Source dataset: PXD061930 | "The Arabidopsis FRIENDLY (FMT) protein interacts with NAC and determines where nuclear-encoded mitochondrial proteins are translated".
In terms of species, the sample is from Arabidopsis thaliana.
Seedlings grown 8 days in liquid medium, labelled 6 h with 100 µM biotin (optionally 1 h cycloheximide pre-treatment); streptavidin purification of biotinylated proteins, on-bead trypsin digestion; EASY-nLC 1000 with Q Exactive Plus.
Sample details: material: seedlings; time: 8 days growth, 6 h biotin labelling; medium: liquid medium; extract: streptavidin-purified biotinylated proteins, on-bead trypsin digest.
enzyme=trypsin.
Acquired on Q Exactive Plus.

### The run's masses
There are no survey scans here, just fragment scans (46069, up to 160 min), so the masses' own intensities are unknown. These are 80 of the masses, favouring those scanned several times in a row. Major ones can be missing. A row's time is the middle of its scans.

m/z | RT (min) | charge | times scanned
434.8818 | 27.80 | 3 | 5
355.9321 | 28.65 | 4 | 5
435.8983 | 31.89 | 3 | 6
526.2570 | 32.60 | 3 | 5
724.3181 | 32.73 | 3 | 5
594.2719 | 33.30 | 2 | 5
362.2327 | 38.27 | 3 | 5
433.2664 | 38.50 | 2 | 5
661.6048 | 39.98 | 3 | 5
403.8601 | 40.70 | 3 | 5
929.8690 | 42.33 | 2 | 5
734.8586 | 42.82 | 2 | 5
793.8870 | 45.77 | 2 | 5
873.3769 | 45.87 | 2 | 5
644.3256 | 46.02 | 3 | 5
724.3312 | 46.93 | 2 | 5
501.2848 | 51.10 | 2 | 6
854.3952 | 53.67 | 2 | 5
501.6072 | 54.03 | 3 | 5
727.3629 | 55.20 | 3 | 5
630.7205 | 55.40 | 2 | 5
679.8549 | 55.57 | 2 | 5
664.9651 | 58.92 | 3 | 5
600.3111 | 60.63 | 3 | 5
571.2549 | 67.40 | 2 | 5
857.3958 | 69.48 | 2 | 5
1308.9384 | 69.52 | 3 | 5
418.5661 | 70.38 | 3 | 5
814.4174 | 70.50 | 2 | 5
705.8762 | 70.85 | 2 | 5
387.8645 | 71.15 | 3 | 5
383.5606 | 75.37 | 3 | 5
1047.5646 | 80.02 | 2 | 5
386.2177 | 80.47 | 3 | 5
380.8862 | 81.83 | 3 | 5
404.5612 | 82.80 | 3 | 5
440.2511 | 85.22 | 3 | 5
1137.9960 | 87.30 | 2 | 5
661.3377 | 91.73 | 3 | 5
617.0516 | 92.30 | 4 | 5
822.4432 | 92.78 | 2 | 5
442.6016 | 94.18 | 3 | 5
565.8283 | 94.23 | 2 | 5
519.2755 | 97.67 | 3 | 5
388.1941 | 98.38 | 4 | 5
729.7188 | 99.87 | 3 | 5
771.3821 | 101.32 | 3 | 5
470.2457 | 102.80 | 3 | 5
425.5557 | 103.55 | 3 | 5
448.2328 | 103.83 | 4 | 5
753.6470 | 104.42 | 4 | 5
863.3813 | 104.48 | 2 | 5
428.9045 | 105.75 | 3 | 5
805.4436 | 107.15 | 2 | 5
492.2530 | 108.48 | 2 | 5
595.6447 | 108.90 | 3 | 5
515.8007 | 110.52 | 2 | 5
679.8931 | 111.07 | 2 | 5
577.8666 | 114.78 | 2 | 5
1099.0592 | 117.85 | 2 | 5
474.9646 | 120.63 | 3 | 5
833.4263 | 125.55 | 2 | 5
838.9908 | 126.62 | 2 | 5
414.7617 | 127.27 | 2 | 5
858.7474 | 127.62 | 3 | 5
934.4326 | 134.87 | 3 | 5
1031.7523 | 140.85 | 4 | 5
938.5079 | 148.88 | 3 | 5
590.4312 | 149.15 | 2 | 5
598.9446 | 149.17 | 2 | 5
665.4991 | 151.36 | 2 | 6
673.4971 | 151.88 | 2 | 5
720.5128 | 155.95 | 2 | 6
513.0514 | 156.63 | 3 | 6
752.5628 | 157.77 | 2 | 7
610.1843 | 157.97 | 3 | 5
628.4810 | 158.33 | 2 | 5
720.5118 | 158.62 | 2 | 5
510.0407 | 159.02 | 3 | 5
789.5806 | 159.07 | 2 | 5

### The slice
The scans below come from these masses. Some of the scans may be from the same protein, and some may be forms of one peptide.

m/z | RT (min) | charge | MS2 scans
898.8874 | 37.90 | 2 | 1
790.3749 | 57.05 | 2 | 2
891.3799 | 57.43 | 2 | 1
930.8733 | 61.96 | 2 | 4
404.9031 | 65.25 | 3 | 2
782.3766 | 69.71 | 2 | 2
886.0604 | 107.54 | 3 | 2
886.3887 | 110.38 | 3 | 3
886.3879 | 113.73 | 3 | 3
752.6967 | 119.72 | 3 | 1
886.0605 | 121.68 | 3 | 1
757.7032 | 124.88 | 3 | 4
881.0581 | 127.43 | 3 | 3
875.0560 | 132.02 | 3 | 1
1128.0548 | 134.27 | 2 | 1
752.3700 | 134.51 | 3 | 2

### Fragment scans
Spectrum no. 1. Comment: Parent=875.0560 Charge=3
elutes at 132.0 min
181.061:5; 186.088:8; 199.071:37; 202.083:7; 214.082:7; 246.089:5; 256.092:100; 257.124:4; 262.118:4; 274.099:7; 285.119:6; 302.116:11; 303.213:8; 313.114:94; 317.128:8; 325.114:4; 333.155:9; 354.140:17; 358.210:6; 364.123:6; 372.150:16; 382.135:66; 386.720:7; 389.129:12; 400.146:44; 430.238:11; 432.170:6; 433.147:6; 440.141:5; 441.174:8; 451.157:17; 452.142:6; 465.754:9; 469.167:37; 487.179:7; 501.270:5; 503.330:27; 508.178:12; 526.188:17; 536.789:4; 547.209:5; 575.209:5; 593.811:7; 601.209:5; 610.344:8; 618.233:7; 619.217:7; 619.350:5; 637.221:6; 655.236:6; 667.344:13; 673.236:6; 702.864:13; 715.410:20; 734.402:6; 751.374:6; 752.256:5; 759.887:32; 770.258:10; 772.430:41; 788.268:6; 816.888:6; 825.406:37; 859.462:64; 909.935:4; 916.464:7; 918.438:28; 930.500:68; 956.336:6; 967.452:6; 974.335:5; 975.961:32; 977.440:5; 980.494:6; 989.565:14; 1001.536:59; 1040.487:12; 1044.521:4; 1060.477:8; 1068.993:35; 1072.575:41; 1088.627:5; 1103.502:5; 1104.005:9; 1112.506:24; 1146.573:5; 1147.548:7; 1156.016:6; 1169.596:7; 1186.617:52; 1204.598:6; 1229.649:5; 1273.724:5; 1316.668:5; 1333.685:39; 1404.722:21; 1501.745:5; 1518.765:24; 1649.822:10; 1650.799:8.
Candidates:
1. TN[Ammonia-loss]GGSSGEDWMNAFNAAASGPDSLKR (prob. 75%)
Source protein: Dynamin-2B (DRP2B, Q9LQ55), if the peptide is right
Explained peaks: 181.061 is b2-H2O+ | 186.088 is int. NA | 199.071 is b2+ | 202.083 is int. GGS | 246.089 is int. MN | 256.092 is b3+ | 257.124 is int. NAA | 262.118 is int. FN | 285.119 is a4+ | 303.213 is y2+ | 313.114 is b4+ | 317.128 is int. MNA | 333.155 is int. NAF | 358.210 is y6++ | 372.150 is a5+ | 382.135 is b5-H2O+ | 386.720 is y7++ | 389.129 is int. SGED | 400.146 is b5+ | 430.238 is y8++ | 432.170 is int. WMN | 465.754 is y9++ | 469.167 is b6-H2O+ | 487.179 is b6+ | 501.270 is y10++ | 503.330 is y4+ | 526.188 is b7-H2O+ | 536.789 is y11++ | 593.811 is y12++ | 655.236 is b8-H2O+ | 667.344 is y13++ | 673.236 is b8+ | 702.864 is y14++ | 715.410 is y6+ | 751.374 is y15-NH3++ | 759.887 is y15++ | 770.258 is b9-H2O+ | 772.430 is y7+ | 788.268 is b9+ | 816.888 is y16-NH3++ | 825.406 is y16++ | 859.462 is y8+ | 909.935 is y17-NH3++ | 918.438 is y17++ | 930.500 is y9+ | 956.336 is b10-H2O+ | 967.452 is y18-NH3++ | 975.961 is y18++ | 1001.536 is y10+ | 1040.487 is y19++ | 1060.477 is y20-NH3++ | 1068.993 is y20++ | 1072.575 is y11+ | 1103.502 is y21-H2O++ | 1104.005 is y21-H2O++ 13C | 1112.506 is y21++ | 1156.016 is y22++ | 1169.596 is y12-NH3+ | 1186.617 is y12+ | 1316.668 is y13-NH3+ | 1333.685 is y13+ | 1404.722 is y14+ | 1501.745 is y15-NH3+ | 1518.765 is y15+

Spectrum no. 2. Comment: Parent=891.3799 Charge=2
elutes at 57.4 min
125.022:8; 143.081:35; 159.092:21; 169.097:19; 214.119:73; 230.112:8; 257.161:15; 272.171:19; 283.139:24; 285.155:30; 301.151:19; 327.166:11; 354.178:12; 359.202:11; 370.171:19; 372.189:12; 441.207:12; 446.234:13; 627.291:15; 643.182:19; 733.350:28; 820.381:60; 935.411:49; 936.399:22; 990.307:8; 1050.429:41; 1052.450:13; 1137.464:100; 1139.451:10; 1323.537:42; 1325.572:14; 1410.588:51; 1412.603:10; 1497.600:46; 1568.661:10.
Candidates:
1. AAAASSWSDN[Deamidated]SGTESSPR (prob. 99%)
Source protein: Dynamin-2B (DRP2B, Q9LQ55)
Explained peaks: 143.081 is b2+ | 159.092 is W immonium | 214.119 is b3+ | 230.112 is int. AAS | 257.161 is a4+ | 272.171 is y2+ | 285.155 is b4+ | 301.151 is int. AAAS | 354.178 is b5-H2O+ | 359.202 is y3+ | 372.189 is b5+ | 441.207 is b6-H2O+ | 446.234 is y4+ | 627.291 is b7-H2O+ | 733.350 is y7+ | 820.381 is y8+ | 935.411 is y9+ | 1050.429 is y10+ | 1137.464 is y11+ | 1323.537 is y12+ | 1410.588 is y13+ | 1497.600 is y14+ | 1568.661 is y15+

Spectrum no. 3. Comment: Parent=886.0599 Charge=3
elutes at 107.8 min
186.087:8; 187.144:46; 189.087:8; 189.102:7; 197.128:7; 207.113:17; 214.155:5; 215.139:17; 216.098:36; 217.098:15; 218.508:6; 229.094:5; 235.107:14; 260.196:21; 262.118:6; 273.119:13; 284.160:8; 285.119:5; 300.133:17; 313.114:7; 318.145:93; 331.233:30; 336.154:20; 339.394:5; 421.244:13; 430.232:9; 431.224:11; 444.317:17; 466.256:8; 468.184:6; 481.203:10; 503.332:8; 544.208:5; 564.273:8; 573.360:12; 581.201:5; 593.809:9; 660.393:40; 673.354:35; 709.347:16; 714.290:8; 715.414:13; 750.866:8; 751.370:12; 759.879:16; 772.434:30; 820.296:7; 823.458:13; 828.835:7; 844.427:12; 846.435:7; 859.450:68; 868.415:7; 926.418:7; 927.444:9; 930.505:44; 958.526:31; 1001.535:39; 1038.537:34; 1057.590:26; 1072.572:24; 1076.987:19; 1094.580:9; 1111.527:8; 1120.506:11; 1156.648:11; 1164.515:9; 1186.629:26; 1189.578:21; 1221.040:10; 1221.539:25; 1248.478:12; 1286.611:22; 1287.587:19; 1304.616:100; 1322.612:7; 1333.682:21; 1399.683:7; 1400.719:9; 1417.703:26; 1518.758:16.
Candidates:
1. TNGGSSGEDWM[Oxidation]NAFNAAASGPDSLKR (prob. 98%)
Source protein: Dynamin-2B (DRP2B, Q9LQ55)
Explained peaks: 216.098 is b2+ | 229.094 is int. NGG | 273.119 is b3+ | 313.114 is b4-NH3+ | 430.232 is y8++ | 503.332 is y4+ | 544.208 is b7-NH3+ | 593.809 is y12++ | 715.414 is y6+ | 750.866 is y15-H2O++ | 751.370 is y15-NH3++ | 759.879 is y15++ | 772.434 is y7+ | 859.450 is y8+ | 930.505 is y9+ | 1001.535 is y10+ | 1072.572 is y11+ | 1076.987 is y20++ | 1120.506 is y21++ | 1186.629 is y12+ | 1221.040 is y24++ | 1221.539 is y24++ 13C | 1333.682 is y13+ | 1518.758 is y15+

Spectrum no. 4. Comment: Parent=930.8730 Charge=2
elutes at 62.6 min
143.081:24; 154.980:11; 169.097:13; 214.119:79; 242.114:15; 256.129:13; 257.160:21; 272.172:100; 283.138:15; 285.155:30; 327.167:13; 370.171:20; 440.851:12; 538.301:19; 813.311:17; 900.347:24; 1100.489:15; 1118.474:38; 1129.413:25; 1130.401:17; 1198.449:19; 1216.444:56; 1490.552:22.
Relative to scan 2, the neutral mass is about 78.99 Da heavier. The peaks in common include that scan's b2+, b3+, b4+ and y2+. Shifted by that mass: scan 2's y10+ to 1129.413, y11+ to 1216.444.
Candidates:
1. AAAASSWSDNSGTESS[Phospho]PR (prob. 85%)
Source protein: Dynamin-2B (DRP2B, Q9LQ55)
Explained peaks: 143.081 is b2+ | 214.119 is b3+ | 257.160 is a4+ | 272.172 is y2+ | 285.155 is b4+ | 813.311 is y7+ | 900.347 is y8+ | 1118.474 is y11-H3PO4+ | 1129.413 is y10+ | 1216.444 is y11+

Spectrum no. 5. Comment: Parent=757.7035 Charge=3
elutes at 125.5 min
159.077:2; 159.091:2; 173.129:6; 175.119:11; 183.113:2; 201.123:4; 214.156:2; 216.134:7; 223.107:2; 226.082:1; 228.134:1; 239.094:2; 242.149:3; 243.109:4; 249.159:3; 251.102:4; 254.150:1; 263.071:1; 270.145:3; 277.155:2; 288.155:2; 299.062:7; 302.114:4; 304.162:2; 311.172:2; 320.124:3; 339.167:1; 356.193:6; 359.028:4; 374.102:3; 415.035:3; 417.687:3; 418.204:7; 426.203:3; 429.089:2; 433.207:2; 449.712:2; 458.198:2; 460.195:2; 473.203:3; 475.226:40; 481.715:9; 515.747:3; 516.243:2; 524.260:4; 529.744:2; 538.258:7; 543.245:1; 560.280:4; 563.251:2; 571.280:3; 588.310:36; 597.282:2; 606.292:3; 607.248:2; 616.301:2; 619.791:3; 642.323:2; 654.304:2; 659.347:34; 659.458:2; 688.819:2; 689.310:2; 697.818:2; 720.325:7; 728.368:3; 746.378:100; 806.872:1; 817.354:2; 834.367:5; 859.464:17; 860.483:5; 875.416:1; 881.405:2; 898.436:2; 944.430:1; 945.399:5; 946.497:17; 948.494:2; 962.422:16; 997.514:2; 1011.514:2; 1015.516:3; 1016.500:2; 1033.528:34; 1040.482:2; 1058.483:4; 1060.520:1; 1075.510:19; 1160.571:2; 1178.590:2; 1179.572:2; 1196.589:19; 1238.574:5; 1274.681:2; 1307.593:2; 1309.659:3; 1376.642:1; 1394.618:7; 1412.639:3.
Candidates:
1. SKEDM[Oxidation]LNQLYSSISAIGNER (prob. 99%)
Source protein: Dynamin-2B (DRP2B, Q9LQ55)
Explained peaks: 159.077 is int. SA | 173.129 is int. SI-CO | 175.119 is y1+ | 183.113 is int. SI-H2O | 201.123 is int. SI | 214.156 is int. QL-CO | 216.134 is b2+ | 223.107 is int. YS-CO | 228.134 is int. LN | 242.149 is int. QL | 243.109 is int. NQ | 249.159 is int. LY-CO | 251.102 is int. YS | 263.071 is int. DM[Oxidation] | 270.145 is int. SSI-H2O | 277.155 is int. LY | 288.155 is int. SSI | 304.162 is y2+ | 356.193 is int. LNQ | 417.687 is b7++ | 418.204 is y3+ | 458.198 is y4-NH3+ | 473.203 is b8-NH3++ | 475.226 is y4+ | 481.715 is b8++ | 529.744 is b9-NH3++ | 538.258 is b9++ | 543.245 is b5-CH4SO+ | 571.280 is y5-NH3+ | 588.310 is y5+ | 619.791 is b10++ | 642.323 is y6-NH3+ | 654.304 is b11-H2O++ | 659.347 is y6+ | 697.818 is b12-H2O++ | 720.325 is b6+ | 728.368 is y7-H2O+ | 746.378 is y7+ | 806.872 is b14++ | 834.367 is b7+ | 859.464 is y8+ | 945.399 is b8-NH3+ | 946.497 is y9+ | 962.422 is b8+ | 1011.514 is b9-CH4SO+ | 1015.516 is y10-H2O+ | 1016.500 is y10-NH3+ | 1033.528 is y10+ | 1040.482 is b19-NH3++ | 1058.483 is b9-NH3+ | 1075.510 is b9+ | 1178.590 is y11-H2O+ | 1179.572 is y11-NH3+ | 1196.589 is y11+ | 1238.574 is b10+ | 1307.593 is b11-H2O+ | 1394.618 is b12-H2O+ | 1412.639 is b12+

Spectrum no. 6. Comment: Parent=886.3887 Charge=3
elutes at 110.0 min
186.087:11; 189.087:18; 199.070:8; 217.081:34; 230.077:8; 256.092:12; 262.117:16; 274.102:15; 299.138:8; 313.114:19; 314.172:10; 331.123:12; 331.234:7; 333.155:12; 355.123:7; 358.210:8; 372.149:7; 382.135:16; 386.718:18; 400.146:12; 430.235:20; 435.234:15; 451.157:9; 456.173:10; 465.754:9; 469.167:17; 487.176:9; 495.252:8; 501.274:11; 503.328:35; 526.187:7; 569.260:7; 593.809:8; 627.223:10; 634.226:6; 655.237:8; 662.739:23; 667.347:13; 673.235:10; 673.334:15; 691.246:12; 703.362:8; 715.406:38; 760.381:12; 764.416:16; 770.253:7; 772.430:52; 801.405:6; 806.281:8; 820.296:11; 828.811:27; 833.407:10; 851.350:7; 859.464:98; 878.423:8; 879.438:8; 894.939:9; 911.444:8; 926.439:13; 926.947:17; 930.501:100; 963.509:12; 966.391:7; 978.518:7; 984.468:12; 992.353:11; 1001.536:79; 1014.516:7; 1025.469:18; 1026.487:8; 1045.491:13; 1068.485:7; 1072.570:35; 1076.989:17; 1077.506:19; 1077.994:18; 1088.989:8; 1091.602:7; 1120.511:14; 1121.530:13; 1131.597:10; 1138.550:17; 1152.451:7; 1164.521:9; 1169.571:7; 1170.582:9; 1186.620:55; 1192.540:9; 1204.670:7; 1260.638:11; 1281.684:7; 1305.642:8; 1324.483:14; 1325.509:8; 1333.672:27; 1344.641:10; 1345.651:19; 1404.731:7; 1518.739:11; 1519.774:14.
Against scan 3, this peptide measures about 0.99 Da heavier. Shared peaks include scan 3's y10+, y11+, y12+, y12++, y13+, y15+, y20++ and y21++. Shifted by that mass: that scan's b2+ to 217.081, b3+ to 274.102.
Candidates:
1. TN[Deamidated]GGSSGEDWM[Oxidation]NAFNAAASGPDSLKR (prob. 95%)
Source protein: Dynamin-2B (DRP2B, Q9LQ55)
Explained peaks: 186.087 is int. NA | 189.087 is a2+ | 199.070 is b2-H2O+ | 217.081 is b2+ | 230.077 is int. N[Deamidated]GG | 256.092 is b3-H2O+ | 262.117 is int. FN | 274.102 is b3+ | 313.114 is b4-H2O+ | 331.123 is b4+ | 333.155 is int. NAF | 358.210 is y6++ | 386.718 is y7++ | 400.146 is b5-H2O+ | 430.235 is y8++ | 465.754 is y9++ | 487.176 is b6-H2O+ | 501.274 is y10++ | 503.328 is y4+ | 593.809 is y12++ | 667.347 is y13++ | 673.235 is b8-H2O+ | 691.246 is b8+ | 715.406 is y6+ | 772.430 is y7+ | 801.405 is y16-CH4SO++ | 806.281 is b9+ | 833.407 is y16++ | 859.464 is y8+ | 926.439 is y17++ | 926.947 is y17++ 13C | 930.501 is y9+ | 992.353 is b10+ | 1001.536 is y10+ | 1068.485 is y20-NH3++ | 1072.570 is y11+ | 1076.989 is y20++ | 1120.511 is y21++ | 1169.571 is y12-NH3+ | 1170.582 is y12-NH3+ 13C | 1186.620 is y12+ | 1192.540 is y23++ | 1324.483 is b13+ | 1333.672 is y13+ | 1404.731 is y14+ | 1518.739 is y15+

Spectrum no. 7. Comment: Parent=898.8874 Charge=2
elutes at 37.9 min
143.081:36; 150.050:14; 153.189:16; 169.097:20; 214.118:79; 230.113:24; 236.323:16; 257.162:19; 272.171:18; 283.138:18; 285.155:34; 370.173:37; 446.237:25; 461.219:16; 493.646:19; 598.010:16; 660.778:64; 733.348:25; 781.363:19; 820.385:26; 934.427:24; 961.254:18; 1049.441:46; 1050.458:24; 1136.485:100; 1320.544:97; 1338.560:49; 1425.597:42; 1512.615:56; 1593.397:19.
Compared with scan 2, this peptide measures about 15.01 Da heavier. Recurring here: that scan's b2+, b3+, b4+, y2+, y4+, y7+ and y8+. Shifted by that mass: scan 2's y12+ to 1338.560, y13+ to 1425.597, y14+ to 1512.615.
Candidates:
1. AAAASSW[Oxidation]SDNSGTESSPR (prob. 90%)
Source protein: Dynamin-2B (DRP2B, Q9LQ55)
Explained peaks: 143.081 is b2+ | 214.118 is b3+ | 230.113 is int. AAS | 257.162 is a4+ | 272.171 is y2+ | 285.155 is b4+ | 446.237 is y4+ | 660.778 is y12-H2O++ | 733.348 is y7+ | 820.385 is y8+ | 934.427 is y9+ | 1049.441 is y10+ | 1136.485 is y11+ | 1320.544 is y12-H2O+ | 1338.560 is y12+ | 1425.597 is y13+ | 1512.615 is y14+

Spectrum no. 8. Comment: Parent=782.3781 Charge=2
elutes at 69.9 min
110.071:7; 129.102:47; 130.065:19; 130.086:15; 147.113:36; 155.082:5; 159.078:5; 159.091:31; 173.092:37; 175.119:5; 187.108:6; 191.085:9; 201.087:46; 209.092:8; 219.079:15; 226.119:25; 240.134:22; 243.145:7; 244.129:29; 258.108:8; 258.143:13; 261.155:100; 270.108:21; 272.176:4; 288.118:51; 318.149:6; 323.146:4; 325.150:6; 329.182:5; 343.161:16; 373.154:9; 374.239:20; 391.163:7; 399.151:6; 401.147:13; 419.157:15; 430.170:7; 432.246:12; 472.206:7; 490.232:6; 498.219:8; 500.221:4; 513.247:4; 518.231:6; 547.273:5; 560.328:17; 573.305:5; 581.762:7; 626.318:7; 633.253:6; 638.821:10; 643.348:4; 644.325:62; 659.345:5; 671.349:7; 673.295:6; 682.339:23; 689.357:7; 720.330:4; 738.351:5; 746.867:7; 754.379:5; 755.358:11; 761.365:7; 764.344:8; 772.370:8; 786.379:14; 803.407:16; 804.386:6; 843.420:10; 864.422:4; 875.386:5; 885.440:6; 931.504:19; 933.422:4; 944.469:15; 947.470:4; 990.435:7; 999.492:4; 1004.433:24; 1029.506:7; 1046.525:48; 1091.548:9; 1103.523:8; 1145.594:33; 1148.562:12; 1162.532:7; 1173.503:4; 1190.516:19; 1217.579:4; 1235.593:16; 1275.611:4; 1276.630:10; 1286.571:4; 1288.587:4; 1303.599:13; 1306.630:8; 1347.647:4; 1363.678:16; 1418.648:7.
Candidates:
1. AESMVDKNEWINK (prob. 99%)
Source protein: Dynamin-2B (DRP2B, Q9LQ55)
Explained peaks: 129.102 is y1-H2O+ | 130.086 is y1-NH3+ | 147.113 is y1+ | 159.091 is W immonium | 173.092 is a2+ | 191.085 is int. SM-CO | 201.087 is b2+ | 219.079 is int. SM | 243.145 is y2-H2O+ | 244.129 is y2-NH3+ | 261.155 is y2+ | 270.108 is b3-H2O+ | 288.118 is b3+ | 318.149 is int. SMV | 374.239 is y3+ | 391.163 is a4+ | 401.147 is b4-H2O+ | 419.157 is b4+ | 430.170 is int. NEW | 490.232 is a5+ | 500.221 is b5-H2O+ | 518.231 is b5+ | 560.328 is y4+ | 573.305 is y9++ | 633.253 is b6+ | 638.821 is y10++ | 671.349 is y5-H2O+ | 682.339 is y11++ | 689.357 is y5+ | 738.351 is y12-NH3++ | 746.867 is y12++ | 786.379 is y6-NH3+ | 803.407 is y6+ | 875.386 is b8+ | 931.504 is y7+ | 1004.433 is b9+ | 1029.506 is y8-NH3+ | 1046.525 is y8+ | 1145.594 is y9+ | 1173.503 is b10-NH3+ | 1190.516 is b10+ | 1275.611 is a11+ | 1276.630 is y10+ | 1286.571 is b11-NH3+ | 1303.599 is b11+ | 1363.678 is y11+

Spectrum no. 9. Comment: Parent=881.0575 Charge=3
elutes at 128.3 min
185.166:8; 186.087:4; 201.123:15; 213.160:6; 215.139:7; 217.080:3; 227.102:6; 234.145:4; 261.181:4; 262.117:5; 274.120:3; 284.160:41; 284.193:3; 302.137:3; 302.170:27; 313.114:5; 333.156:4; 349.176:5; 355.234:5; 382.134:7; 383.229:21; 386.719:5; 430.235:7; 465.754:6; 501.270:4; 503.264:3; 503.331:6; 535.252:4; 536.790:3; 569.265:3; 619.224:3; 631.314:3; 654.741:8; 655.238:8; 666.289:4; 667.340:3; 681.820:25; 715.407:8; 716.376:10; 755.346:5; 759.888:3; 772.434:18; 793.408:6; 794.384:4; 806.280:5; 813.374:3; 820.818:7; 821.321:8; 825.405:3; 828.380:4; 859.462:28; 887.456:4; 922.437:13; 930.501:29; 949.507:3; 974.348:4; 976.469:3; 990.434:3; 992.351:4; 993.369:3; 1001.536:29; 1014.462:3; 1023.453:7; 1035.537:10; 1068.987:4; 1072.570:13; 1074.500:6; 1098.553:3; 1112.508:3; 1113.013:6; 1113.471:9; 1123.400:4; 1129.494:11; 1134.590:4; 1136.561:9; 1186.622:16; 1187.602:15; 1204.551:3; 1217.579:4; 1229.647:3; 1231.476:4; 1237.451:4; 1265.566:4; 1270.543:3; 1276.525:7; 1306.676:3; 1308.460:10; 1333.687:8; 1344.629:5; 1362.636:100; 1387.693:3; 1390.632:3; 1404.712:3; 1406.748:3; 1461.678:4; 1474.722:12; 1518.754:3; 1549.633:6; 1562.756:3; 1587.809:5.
Relative to scan 6, the neutral mass is about 15.99 Da lighter. Recurring here: scan 6's y10+, y10++, y11+, y12+, y13+, y13++, y14+ and y15+. Moved by the same mass, divided by the ion's charge: that scan's y16++ to 825.405, y20++ to 1068.987, y21++ to 1112.508.
Candidates:
1. TN[Deamidated]GGSSGEDWMNAFNAAASGPDSLKR (prob. 98%)
Source protein: Dynamin-2B (DRP2B, Q9LQ55)
Explained peaks: 217.080 is b2+ | 313.114 is b4-H2O+ | 333.156 is int. NAF | 386.719 is y7++ | 430.235 is y8++ | 465.754 is y9++ | 501.270 is y10++ | 503.331 is y4+ | 536.790 is y11++ | 667.340 is y13++ | 715.407 is y6+ | 759.888 is y15++ | 772.434 is y7+ | 806.280 is b9+ | 825.405 is y16++ | 859.462 is y8+ | 930.501 is y9+ | 974.348 is b10-H2O+ | 992.351 is b10+ | 1001.536 is y10+ | 1068.987 is y20++ | 1072.570 is y11+ | 1112.508 is y21++ | 1113.013 is y21++ 13C | 1123.400 is b11+ | 1186.622 is y12+ | 1204.551 is y24-NH3++ | 1237.451 is b12+ | 1270.543 is y25++ | 1308.460 is b13+ | 1333.687 is y13+ | 1387.693 is y14-NH3+ | 1404.712 is y14+ | 1518.754 is y15+

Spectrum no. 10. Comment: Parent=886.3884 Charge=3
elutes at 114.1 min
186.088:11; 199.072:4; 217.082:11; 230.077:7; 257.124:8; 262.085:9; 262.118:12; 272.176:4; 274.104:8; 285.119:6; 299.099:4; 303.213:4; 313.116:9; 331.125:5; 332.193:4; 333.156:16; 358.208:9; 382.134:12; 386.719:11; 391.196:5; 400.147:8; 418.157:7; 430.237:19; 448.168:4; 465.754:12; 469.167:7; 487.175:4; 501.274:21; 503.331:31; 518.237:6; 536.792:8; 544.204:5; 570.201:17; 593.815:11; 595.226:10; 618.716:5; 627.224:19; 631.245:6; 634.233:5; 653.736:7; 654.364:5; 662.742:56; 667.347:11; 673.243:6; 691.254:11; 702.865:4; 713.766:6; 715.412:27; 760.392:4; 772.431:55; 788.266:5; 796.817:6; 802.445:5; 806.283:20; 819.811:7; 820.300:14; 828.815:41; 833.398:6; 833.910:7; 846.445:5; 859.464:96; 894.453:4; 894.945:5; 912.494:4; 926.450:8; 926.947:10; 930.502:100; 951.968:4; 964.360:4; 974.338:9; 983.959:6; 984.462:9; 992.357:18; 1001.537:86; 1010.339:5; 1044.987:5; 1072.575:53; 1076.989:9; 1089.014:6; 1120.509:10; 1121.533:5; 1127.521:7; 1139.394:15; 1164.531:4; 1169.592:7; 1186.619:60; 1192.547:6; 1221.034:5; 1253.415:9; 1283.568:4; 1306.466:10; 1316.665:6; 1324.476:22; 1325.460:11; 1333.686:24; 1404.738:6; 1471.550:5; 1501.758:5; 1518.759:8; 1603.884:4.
Same precursor as scan 6, but 4 min later. Shared peaks include scan 6's y13++, y14+, y15+, y16++, y17++, y20++, y21++ and y23++.
Candidates:
1. TN[Deamidated]GGSSGEDWM[Oxidation]NAFNAAASGPDSLKR (prob. 95%)
Source protein: Dynamin-2B (DRP2B, Q9LQ55)
Explained peaks: 186.088 is int. NA | 199.072 is b2-H2O+ | 217.082 is b2+ | 230.077 is int. N[Deamidated]GG | 257.124 is int. NAA | 262.085 is int. M[Oxidation]N | 262.118 is int. FN | 274.104 is b3+ | 303.213 is y2+ | 313.116 is b4-H2O+ | 331.125 is b4+ | 333.156 is int. NAF | 358.208 is y6++ | 386.719 is y7++ | 400.147 is b5-H2O+ | 418.157 is b5+ | 430.237 is y8++ | 448.168 is int. WM[Oxidation]N | 465.754 is y9++ | 487.175 is b6-H2O+ | 501.274 is y10++ | 503.331 is y4+ | 536.792 is y11++ | 544.204 is b7-H2O+ | 593.815 is y12++ | 667.347 is y13++ | 673.243 is b8-H2O+ | 691.254 is b8+ | 702.865 is y14++ | 715.412 is y6+ | 772.431 is y7+ | 788.266 is b9-H2O+ | 806.283 is b9+ | 833.398 is y16++ | 859.464 is y8+ | 912.494 is y9-H2O+ | 926.450 is y17++ | 926.947 is y17++ 13C | 930.502 is y9+ | 964.360 is a10+ | 974.338 is b10-H2O+ | 983.959 is y18++ | 984.462 is y18++ 13C | 992.357 is b10+ | 1001.537 is y10+ | 1044.987 is y20-CH4SO++ | 1072.575 is y11+ | 1076.989 is y20++ | 1120.509 is y21++ | 1139.394 is b11+ | 1169.592 is y12-NH3+ | 1186.619 is y12+ | 1192.547 is y23++ | 1221.034 is y24++ | 1306.466 is b13-H2O+ | 1316.665 is y13-NH3+ | 1324.476 is b13+ | 1333.686 is y13+ | 1404.738 is y14+ | 1471.550 is b14+ | 1501.758 is y15-NH3+ | 1518.759 is y15+

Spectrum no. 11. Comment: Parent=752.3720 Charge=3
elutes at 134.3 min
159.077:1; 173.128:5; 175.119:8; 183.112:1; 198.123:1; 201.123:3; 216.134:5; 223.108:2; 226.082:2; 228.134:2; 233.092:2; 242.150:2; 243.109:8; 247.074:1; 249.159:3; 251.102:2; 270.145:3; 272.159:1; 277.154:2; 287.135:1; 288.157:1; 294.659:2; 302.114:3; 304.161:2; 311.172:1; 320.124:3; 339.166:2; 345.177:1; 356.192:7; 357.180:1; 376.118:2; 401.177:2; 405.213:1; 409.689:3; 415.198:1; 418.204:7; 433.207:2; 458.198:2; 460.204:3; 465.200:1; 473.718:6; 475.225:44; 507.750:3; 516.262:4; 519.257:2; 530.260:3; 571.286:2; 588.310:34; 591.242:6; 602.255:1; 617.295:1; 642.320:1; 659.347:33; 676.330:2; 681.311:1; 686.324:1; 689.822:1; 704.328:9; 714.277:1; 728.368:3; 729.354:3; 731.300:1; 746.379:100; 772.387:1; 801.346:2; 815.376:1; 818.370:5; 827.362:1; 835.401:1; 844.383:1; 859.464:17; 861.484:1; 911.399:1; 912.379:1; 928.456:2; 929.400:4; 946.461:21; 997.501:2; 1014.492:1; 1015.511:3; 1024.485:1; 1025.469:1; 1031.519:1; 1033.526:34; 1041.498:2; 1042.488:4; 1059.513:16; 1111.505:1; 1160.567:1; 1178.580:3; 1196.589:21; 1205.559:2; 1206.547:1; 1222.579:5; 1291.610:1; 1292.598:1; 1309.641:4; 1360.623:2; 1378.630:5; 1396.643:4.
Against scan 5, this peptide measures about 15.99 Da lighter. The peaks in common include that scan's y3+, y4+, y5+, y6+, y7+, y8+, y10+ and y11+. Shifted by that mass, divided by the ion's charge: that scan's b6+ to 704.328, b7+ to 818.370, b7++ to 409.689, b8++ to 473.718, b9+ to 1059.513.
Candidates:
1. SKEDMLNQLYSSISAIGNER (prob. 99%)
Source protein: Dynamin-2B (DRP2B, Q9LQ55)
Explained peaks: 159.077 is int. SA | 173.128 is int. SI-CO | 175.119 is y1+ | 183.112 is int. SI-H2O | 198.123 is b2-H2O+ | 201.123 is int. SI | 216.134 is b2+ | 223.108 is int. YS-CO | 228.134 is int. LN | 233.092 is int. YS-H2O | 242.150 is int. QL | 243.109 is int. NQ | 247.074 is int. DM | 249.159 is int. LY-CO | 251.102 is int. YS | 270.145 is int. SSI-H2O | 272.159 is int. ISA | 277.154 is int. LY | 287.135 is y2-NH3+ | 288.157 is int. SSI | 294.659 is y5++ | 304.161 is y2+ | 345.177 is b3+ | 356.192 is int. LNQ | 376.118 is int. EDM | 401.177 is y3-NH3+ | 405.213 is int. QLY | 409.689 is b7++ | 418.204 is y3+ | 458.198 is y4-NH3+ | 460.204 is b4+ | 465.200 is b8-NH3++ | 473.718 is b8++ | 475.225 is y4+ | 519.257 is int. NQLY | 530.260 is b9++ | 571.286 is y5-NH3+ | 588.310 is y5+ | 591.242 is b5+ | 642.320 is y6-NH3+ | 659.347 is y6+ | 676.330 is a6+ | 686.324 is b6-H2O+ | 689.822 is b12-H2O++ | 704.328 is b6+ | 728.368 is y7-H2O+ | 729.354 is y7-NH3+ | 746.379 is y7+ | 801.346 is b7-NH3+ | 818.370 is b7+ | 859.464 is y8+ | 929.400 is b8-NH3+ | 1015.511 is y10-H2O+ | 1031.519 is a9+ | 1033.526 is y10+ | 1041.498 is b9-H2O+ | 1042.488 is b9-NH3+ | 1059.513 is b9+ | 1178.580 is y11-H2O+ | 1196.589 is y11+ | 1205.559 is b10-NH3+ | 1222.579 is b10+ | 1378.630 is b12-H2O+ | 1396.643 is b12+

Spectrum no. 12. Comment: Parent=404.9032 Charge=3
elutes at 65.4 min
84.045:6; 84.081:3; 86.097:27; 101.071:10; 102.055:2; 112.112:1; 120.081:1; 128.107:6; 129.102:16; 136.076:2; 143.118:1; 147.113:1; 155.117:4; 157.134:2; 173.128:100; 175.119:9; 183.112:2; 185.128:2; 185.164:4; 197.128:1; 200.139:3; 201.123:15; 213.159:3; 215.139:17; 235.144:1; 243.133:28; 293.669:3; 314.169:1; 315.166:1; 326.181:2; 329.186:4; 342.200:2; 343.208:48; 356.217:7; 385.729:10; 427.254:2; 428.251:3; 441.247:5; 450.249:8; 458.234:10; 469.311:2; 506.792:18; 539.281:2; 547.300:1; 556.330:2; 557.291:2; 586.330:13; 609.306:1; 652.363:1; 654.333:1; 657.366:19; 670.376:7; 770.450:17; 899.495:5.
Candidates:
1. TVLELAKDPAR (prob. 99%)
Source protein: Dynamin-2B (DRP2B, Q9LQ55)
Explained peaks: 84.045 is E-H2O immonium | 84.081 is K-NH3 immonium | 86.097 is L/I immonium | 102.055 is E immonium | 157.134 is int. LA-CO | 173.128 is a2+ | 175.119 is y1+ | 183.112 is b2-H2O+ | 185.128 is int. LA | 185.164 is int. VL-CO | 200.139 is int. AK | 201.123 is b2+ | 213.159 is int. VL | 215.139 is int. LE-CO | 243.133 is int. LE | 293.669 is y5++ | 314.169 is int. ELA | 315.166 is int. AKD | 326.181 is y3-NH3+ | 329.186 is y6++ | 342.200 is int. VLE | 343.208 is y3+ | 356.217 is int. LEL | 385.729 is y7++ | 427.254 is int. LELA | 428.251 is int. LAKD | 441.247 is y8-H2O++ | 450.249 is y8++ | 458.234 is y4+ | 506.792 is y9++ | 556.330 is b5+ | 586.330 is y5+ | 657.366 is y6+ | 770.450 is y7+ | 899.495 is y8+

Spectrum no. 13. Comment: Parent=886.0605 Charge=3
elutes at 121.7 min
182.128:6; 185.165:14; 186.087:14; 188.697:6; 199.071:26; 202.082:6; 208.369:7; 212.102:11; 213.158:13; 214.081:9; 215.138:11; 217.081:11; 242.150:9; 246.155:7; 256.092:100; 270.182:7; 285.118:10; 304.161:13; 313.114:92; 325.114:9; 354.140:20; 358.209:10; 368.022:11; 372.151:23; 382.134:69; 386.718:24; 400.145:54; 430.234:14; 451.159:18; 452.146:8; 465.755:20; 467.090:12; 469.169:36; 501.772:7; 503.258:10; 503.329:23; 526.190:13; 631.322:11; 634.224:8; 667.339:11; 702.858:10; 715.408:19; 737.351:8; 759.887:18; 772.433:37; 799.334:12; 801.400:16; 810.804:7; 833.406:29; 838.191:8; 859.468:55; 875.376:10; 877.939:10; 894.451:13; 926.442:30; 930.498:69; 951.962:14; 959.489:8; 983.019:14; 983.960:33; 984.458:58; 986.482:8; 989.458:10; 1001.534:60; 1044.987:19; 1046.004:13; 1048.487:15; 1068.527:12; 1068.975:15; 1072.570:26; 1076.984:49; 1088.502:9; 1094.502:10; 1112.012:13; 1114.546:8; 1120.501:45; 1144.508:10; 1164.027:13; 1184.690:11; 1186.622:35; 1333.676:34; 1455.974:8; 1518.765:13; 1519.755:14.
Same precursor as scan 3, but 14 min later. Shared peaks include scan 3's y10+, y11+, y12+, y13+, y15+, y15++, y20++ and y21++.
Candidates:
1. TNGGSSGEDWM[Oxidation]NAFNAAASGPDSLKR (prob. 99%)
Source protein: Dynamin-2B (DRP2B, Q9LQ55)
Explained peaks: 186.087 is int. NA | 199.071 is b2-NH3+ | 202.082 is int. GGS | 256.092 is b3-NH3+ | 313.114 is b4-NH3+ | 358.209 is y6++ | 386.718 is y7++ | 400.145 is b5-NH3+ | 430.234 is y8++ | 465.755 is y9++ | 503.329 is y4+ | 667.339 is y13++ | 702.858 is y14++ | 715.408 is y6+ | 759.887 is y15++ | 772.433 is y7+ | 801.400 is y16-CH4SO++ | 833.406 is y16++ | 859.468 is y8+ | 926.442 is y17++ | 930.498 is y9+ | 951.962 is y18-CH4SO++ | 983.960 is y18++ | 984.458 is y18++ 13C | 1001.534 is y10+ | 1044.987 is y20-CH4SO++ | 1048.487 is y19++ | 1072.570 is y11+ | 1076.984 is y20++ | 1088.502 is y21-CH4SO++ | 1112.012 is y21-NH3++ | 1120.501 is y21++ | 1164.027 is y22++ | 1186.622 is y12+ | 1333.676 is y13+ | 1518.765 is y15+ | 1519.755 is y15+ 13C

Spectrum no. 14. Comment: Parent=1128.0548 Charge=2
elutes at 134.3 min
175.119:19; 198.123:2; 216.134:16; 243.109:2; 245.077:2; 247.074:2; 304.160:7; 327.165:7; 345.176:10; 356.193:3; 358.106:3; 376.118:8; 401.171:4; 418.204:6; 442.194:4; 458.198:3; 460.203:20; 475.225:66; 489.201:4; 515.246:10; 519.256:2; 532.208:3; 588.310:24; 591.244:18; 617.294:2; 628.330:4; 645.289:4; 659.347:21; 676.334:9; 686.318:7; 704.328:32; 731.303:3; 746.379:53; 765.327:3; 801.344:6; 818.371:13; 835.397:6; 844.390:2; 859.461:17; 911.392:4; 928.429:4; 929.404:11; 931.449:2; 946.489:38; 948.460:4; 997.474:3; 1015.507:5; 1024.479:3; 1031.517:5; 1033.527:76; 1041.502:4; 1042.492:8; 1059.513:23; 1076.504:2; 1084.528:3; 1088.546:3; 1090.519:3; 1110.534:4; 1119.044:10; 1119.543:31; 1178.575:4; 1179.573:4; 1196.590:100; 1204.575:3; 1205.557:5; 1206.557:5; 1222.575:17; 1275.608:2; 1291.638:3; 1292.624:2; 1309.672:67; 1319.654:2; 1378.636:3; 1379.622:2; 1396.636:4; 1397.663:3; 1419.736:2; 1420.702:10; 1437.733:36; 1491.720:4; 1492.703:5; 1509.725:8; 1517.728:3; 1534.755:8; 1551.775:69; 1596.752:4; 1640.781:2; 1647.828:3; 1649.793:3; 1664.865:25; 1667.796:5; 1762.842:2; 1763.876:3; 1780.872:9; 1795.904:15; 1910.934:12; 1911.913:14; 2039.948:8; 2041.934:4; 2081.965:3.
Same neutral mass as scan 11, in a different charge state and at about the same time. The peaks in common include scan 11's y3+, y4+, y5+, y6+, y7+, y8+, y10+ and y11+.
Candidates:
1. SKEDMLNQLYSSISAIGNER (prob. 99%)
Source protein: Dynamin-2B (DRP2B, Q9LQ55)
Explained peaks: 175.119 is y1+ | 198.123 is b2-H2O+ | 216.134 is b2+ | 243.109 is int. NQ | 245.077 is int. ED | 247.074 is int. DM | 304.160 is y2+ | 327.165 is b3-H2O+ | 345.176 is b3+ | 356.193 is int. LNQ | 358.106 is int. EDM-H2O | 376.118 is int. EDM | 418.204 is y3+ | 442.194 is b4-H2O+ | 458.198 is y4-NH3+ | 460.203 is b4+ | 475.225 is y4+ | 489.201 is int. EDML | 519.256 is int. NQLY | 588.310 is y5+ | 591.244 is b5+ | 659.347 is y6+ | 676.334 is a6+ | 686.318 is b6-H2O+ | 704.328 is b6+ | 746.379 is y7+ | 801.344 is b7-NH3+ | 818.371 is b7+ | 859.461 is y8+ | 929.404 is b8-NH3+ | 946.489 is y9+ | 1015.507 is y10-H2O+ | 1031.517 is a9+ | 1033.527 is y10+ | 1041.502 is b9-H2O+ | 1042.492 is b9-NH3+ | 1059.513 is b9+ | 1084.528 is y19++ | 1119.044 is precursor-H2O++ | 1119.543 is precursor-NH3++ | 1178.575 is y11-H2O+ | 1179.573 is y11-NH3+ | 1196.590 is y11+ | 1204.575 is b10-H2O+ | 1205.557 is b10-NH3+ | 1206.557 is b10-NH3+ 13C | 1222.575 is b10+ | 1309.672 is y12+ | 1378.636 is b12-H2O+ | 1379.622 is b12-NH3+ | 1396.636 is b12+ | 1420.702 is y13-NH3+ | 1437.733 is y13+ | 1491.720 is b13-H2O+ | 1492.703 is b13-NH3+ | 1509.725 is b13+ | 1534.755 is y14-NH3+ | 1551.775 is y14+ | 1596.752 is b14+ | 1647.828 is y15-NH3+ | 1649.793 is b15-H2O+ | 1664.865 is y15+ | 1667.796 is b15+ | 1780.872 is b16+ | 1795.904 is y16+ | 1910.934 is y17+

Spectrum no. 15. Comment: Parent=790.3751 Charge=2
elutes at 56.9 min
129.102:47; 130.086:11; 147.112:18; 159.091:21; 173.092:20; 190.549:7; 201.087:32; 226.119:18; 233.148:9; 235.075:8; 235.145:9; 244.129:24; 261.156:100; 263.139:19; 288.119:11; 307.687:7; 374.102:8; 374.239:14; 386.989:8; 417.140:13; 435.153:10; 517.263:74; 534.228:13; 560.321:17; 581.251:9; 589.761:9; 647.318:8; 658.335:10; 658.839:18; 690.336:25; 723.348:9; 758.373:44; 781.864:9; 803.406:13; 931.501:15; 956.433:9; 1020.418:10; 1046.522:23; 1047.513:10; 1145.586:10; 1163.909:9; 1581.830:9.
Against scan 8, this peptide measures about 15.99 Da heavier. The peaks in common include that scan's y1+, y2+, y3+, y4+, y6+, y7+, y8+ and y9+. Shifted by that mass, divided by the ion's charge: scan 8's b4+ to 435.153, b5+ to 534.228, b9+ to 1020.418, y11++ to 690.336.
Candidates:
1. AESM[Oxidation]VDKNEWINK (prob. 99%)
Source protein: Dynamin-2B (DRP2B, Q9LQ55)
Explained peaks: 129.102 is y1-H2O+ | 130.086 is y1-NH3+ | 147.112 is y1+ | 159.091 is W immonium | 173.092 is a2+ | 201.087 is b2+ | 235.075 is int. SM[Oxidation] | 244.129 is y2-NH3+ | 261.156 is y2+ | 288.119 is b3+ | 374.239 is y3+ | 417.140 is b4-H2O+ | 435.153 is b4+ | 534.228 is b5+ | 560.321 is y4+ | 658.335 is y11-CH4SO++ | 690.336 is y11++ | 758.373 is precursor-CH4SO++ | 781.864 is precursor-NH3++ | 803.406 is y6+ | 931.501 is y7+ | 956.433 is b9-CH4SO+ | 1020.418 is b9+ | 1046.522 is y8+ | 1145.586 is y9+

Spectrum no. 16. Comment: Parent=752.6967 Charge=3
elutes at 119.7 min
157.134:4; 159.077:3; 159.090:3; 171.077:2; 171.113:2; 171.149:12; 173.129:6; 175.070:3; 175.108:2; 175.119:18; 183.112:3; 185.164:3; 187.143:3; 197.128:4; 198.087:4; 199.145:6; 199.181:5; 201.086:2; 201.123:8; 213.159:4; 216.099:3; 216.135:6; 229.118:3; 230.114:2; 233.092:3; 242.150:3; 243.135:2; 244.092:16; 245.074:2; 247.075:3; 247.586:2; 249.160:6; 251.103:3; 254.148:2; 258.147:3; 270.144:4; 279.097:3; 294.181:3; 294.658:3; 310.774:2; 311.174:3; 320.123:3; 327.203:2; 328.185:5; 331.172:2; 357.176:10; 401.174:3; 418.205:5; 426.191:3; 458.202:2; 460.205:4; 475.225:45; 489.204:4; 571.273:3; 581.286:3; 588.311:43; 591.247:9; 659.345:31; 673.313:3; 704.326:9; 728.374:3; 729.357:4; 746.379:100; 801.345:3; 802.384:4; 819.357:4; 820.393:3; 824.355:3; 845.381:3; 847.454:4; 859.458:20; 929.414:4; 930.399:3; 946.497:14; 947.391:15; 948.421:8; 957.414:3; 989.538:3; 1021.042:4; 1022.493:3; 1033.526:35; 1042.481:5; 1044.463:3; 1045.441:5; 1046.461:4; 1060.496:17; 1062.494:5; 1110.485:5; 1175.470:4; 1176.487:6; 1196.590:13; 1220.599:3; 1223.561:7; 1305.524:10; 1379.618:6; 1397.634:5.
Relative to scan 14, this peptide measures about 0.97 Da heavier. Recurring here: that scan's y4+, y5+, y6+, y7+, y8+, y9+, y10+ and y11+. Shifted by that mass: scan 14's b7+ to 819.357, b9+ to 1060.496, b10+ to 1223.561, b12+ to 1397.634.
Candidates:
1. SKEDMLN[Deamidated]QLYSSISAIGNER (prob. 98%)
Source protein: Dynamin-2B (DRP2B, Q9LQ55)
Explained peaks: 159.077 is int. SA | 171.113 is int. IG | 173.129 is int. SI-CO | 175.070 is int. SS | 175.119 is y1+ | 183.112 is int. SI-H2O | 201.123 is int. SI | 216.099 is int. N[Deamidated]Q-CO | 216.135 is b2+ | 229.118 is int. LN[Deamidated] | 233.092 is int. YS-H2O | 242.150 is int. QL | 244.092 is int. N[Deamidated]Q | 247.075 is int. DM | 251.103 is int. YS | 258.147 is int. KE | 294.658 is y5++ | 357.176 is int. LN[Deamidated]Q | 401.174 is y3-NH3+ | 418.205 is y3+ | 458.202 is y4-NH3+ | 460.205 is b4+ | 475.225 is y4+ | 489.204 is int. EDML | 588.311 is y5+ | 591.247 is b5+ | 659.345 is y6+ | 704.326 is b6+ | 728.374 is y7-H2O+ | 729.357 is y7-NH3+ | 746.379 is y7+ | 801.345 is b7-H2O+ | 819.357 is b7+ | 859.458 is y8+ | 929.414 is b8-H2O+ | 946.497 is y9+ | 1033.526 is y10+ | 1042.481 is b9-H2O+ | 1060.496 is b9+ | 1196.590 is y11+ | 1223.561 is b10+ | 1379.618 is b12-H2O+ | 1397.634 is b12+

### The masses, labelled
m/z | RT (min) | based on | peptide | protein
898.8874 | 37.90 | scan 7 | AAAASSW[Oxidation]SDNSGTESSPR | DRP2B
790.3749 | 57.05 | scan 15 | AESM[Oxidation]VDKNEWINK | DRP2B
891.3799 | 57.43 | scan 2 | AAAASSWSDN[Deamidated]SGTESSPR | DRP2B
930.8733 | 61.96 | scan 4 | AAAASSWSDNSGTESS[Phospho]PR | DRP2B
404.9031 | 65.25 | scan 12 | TVLELAKDPAR | DRP2B
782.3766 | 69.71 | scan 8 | AESMVDKNEWINK | DRP2B
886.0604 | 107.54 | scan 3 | TNGGSSGEDWM[Oxidation]NAFNAAASGPDSLKR | DRP2B
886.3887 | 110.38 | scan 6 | TN[Deamidated]GGSSGEDWM[Oxidation]NAFNAAASGPDSLKR | DRP2B
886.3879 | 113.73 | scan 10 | TN[Deamidated]GGSSGEDWM[Oxidation]NAFNAAASGPDSLKR | DRP2B
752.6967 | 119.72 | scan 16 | SKEDMLN[Deamidated]QLYSSISAIGNER | DRP2B
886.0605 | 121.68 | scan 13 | TNGGSSGEDWM[Oxidation]NAFNAAASGPDSLKR | DRP2B
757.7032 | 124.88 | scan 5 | SKEDM[Oxidation]LNQLYSSISAIGNER | DRP2B
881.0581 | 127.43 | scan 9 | TN[Deamidated]GGSSGEDWMNAFNAAASGPDSLKR | DRP2B
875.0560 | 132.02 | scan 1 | TN[Ammonia-loss]GGSSGEDWMNAFNAAASGPDSLKR (uncertain) | DRP2B, if the peptide is right
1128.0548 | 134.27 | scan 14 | SKEDMLNQLYSSISAIGNER | DRP2B
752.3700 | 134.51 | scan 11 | SKEDMLNQLYSSISAIGNER | DRP2B

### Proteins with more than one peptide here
- Scans 2, 3, 4, 5, 6, 7, 8, 9, 10, 11, 12, 13, 14, 15 and 16: 5 peptides of Dynamin-2B (DRP2B, Q9LQ55). These scans cover residues 416-426, 685-697, 771-790 and 829-872 of its 920 residues. Scan 1 may belong here too.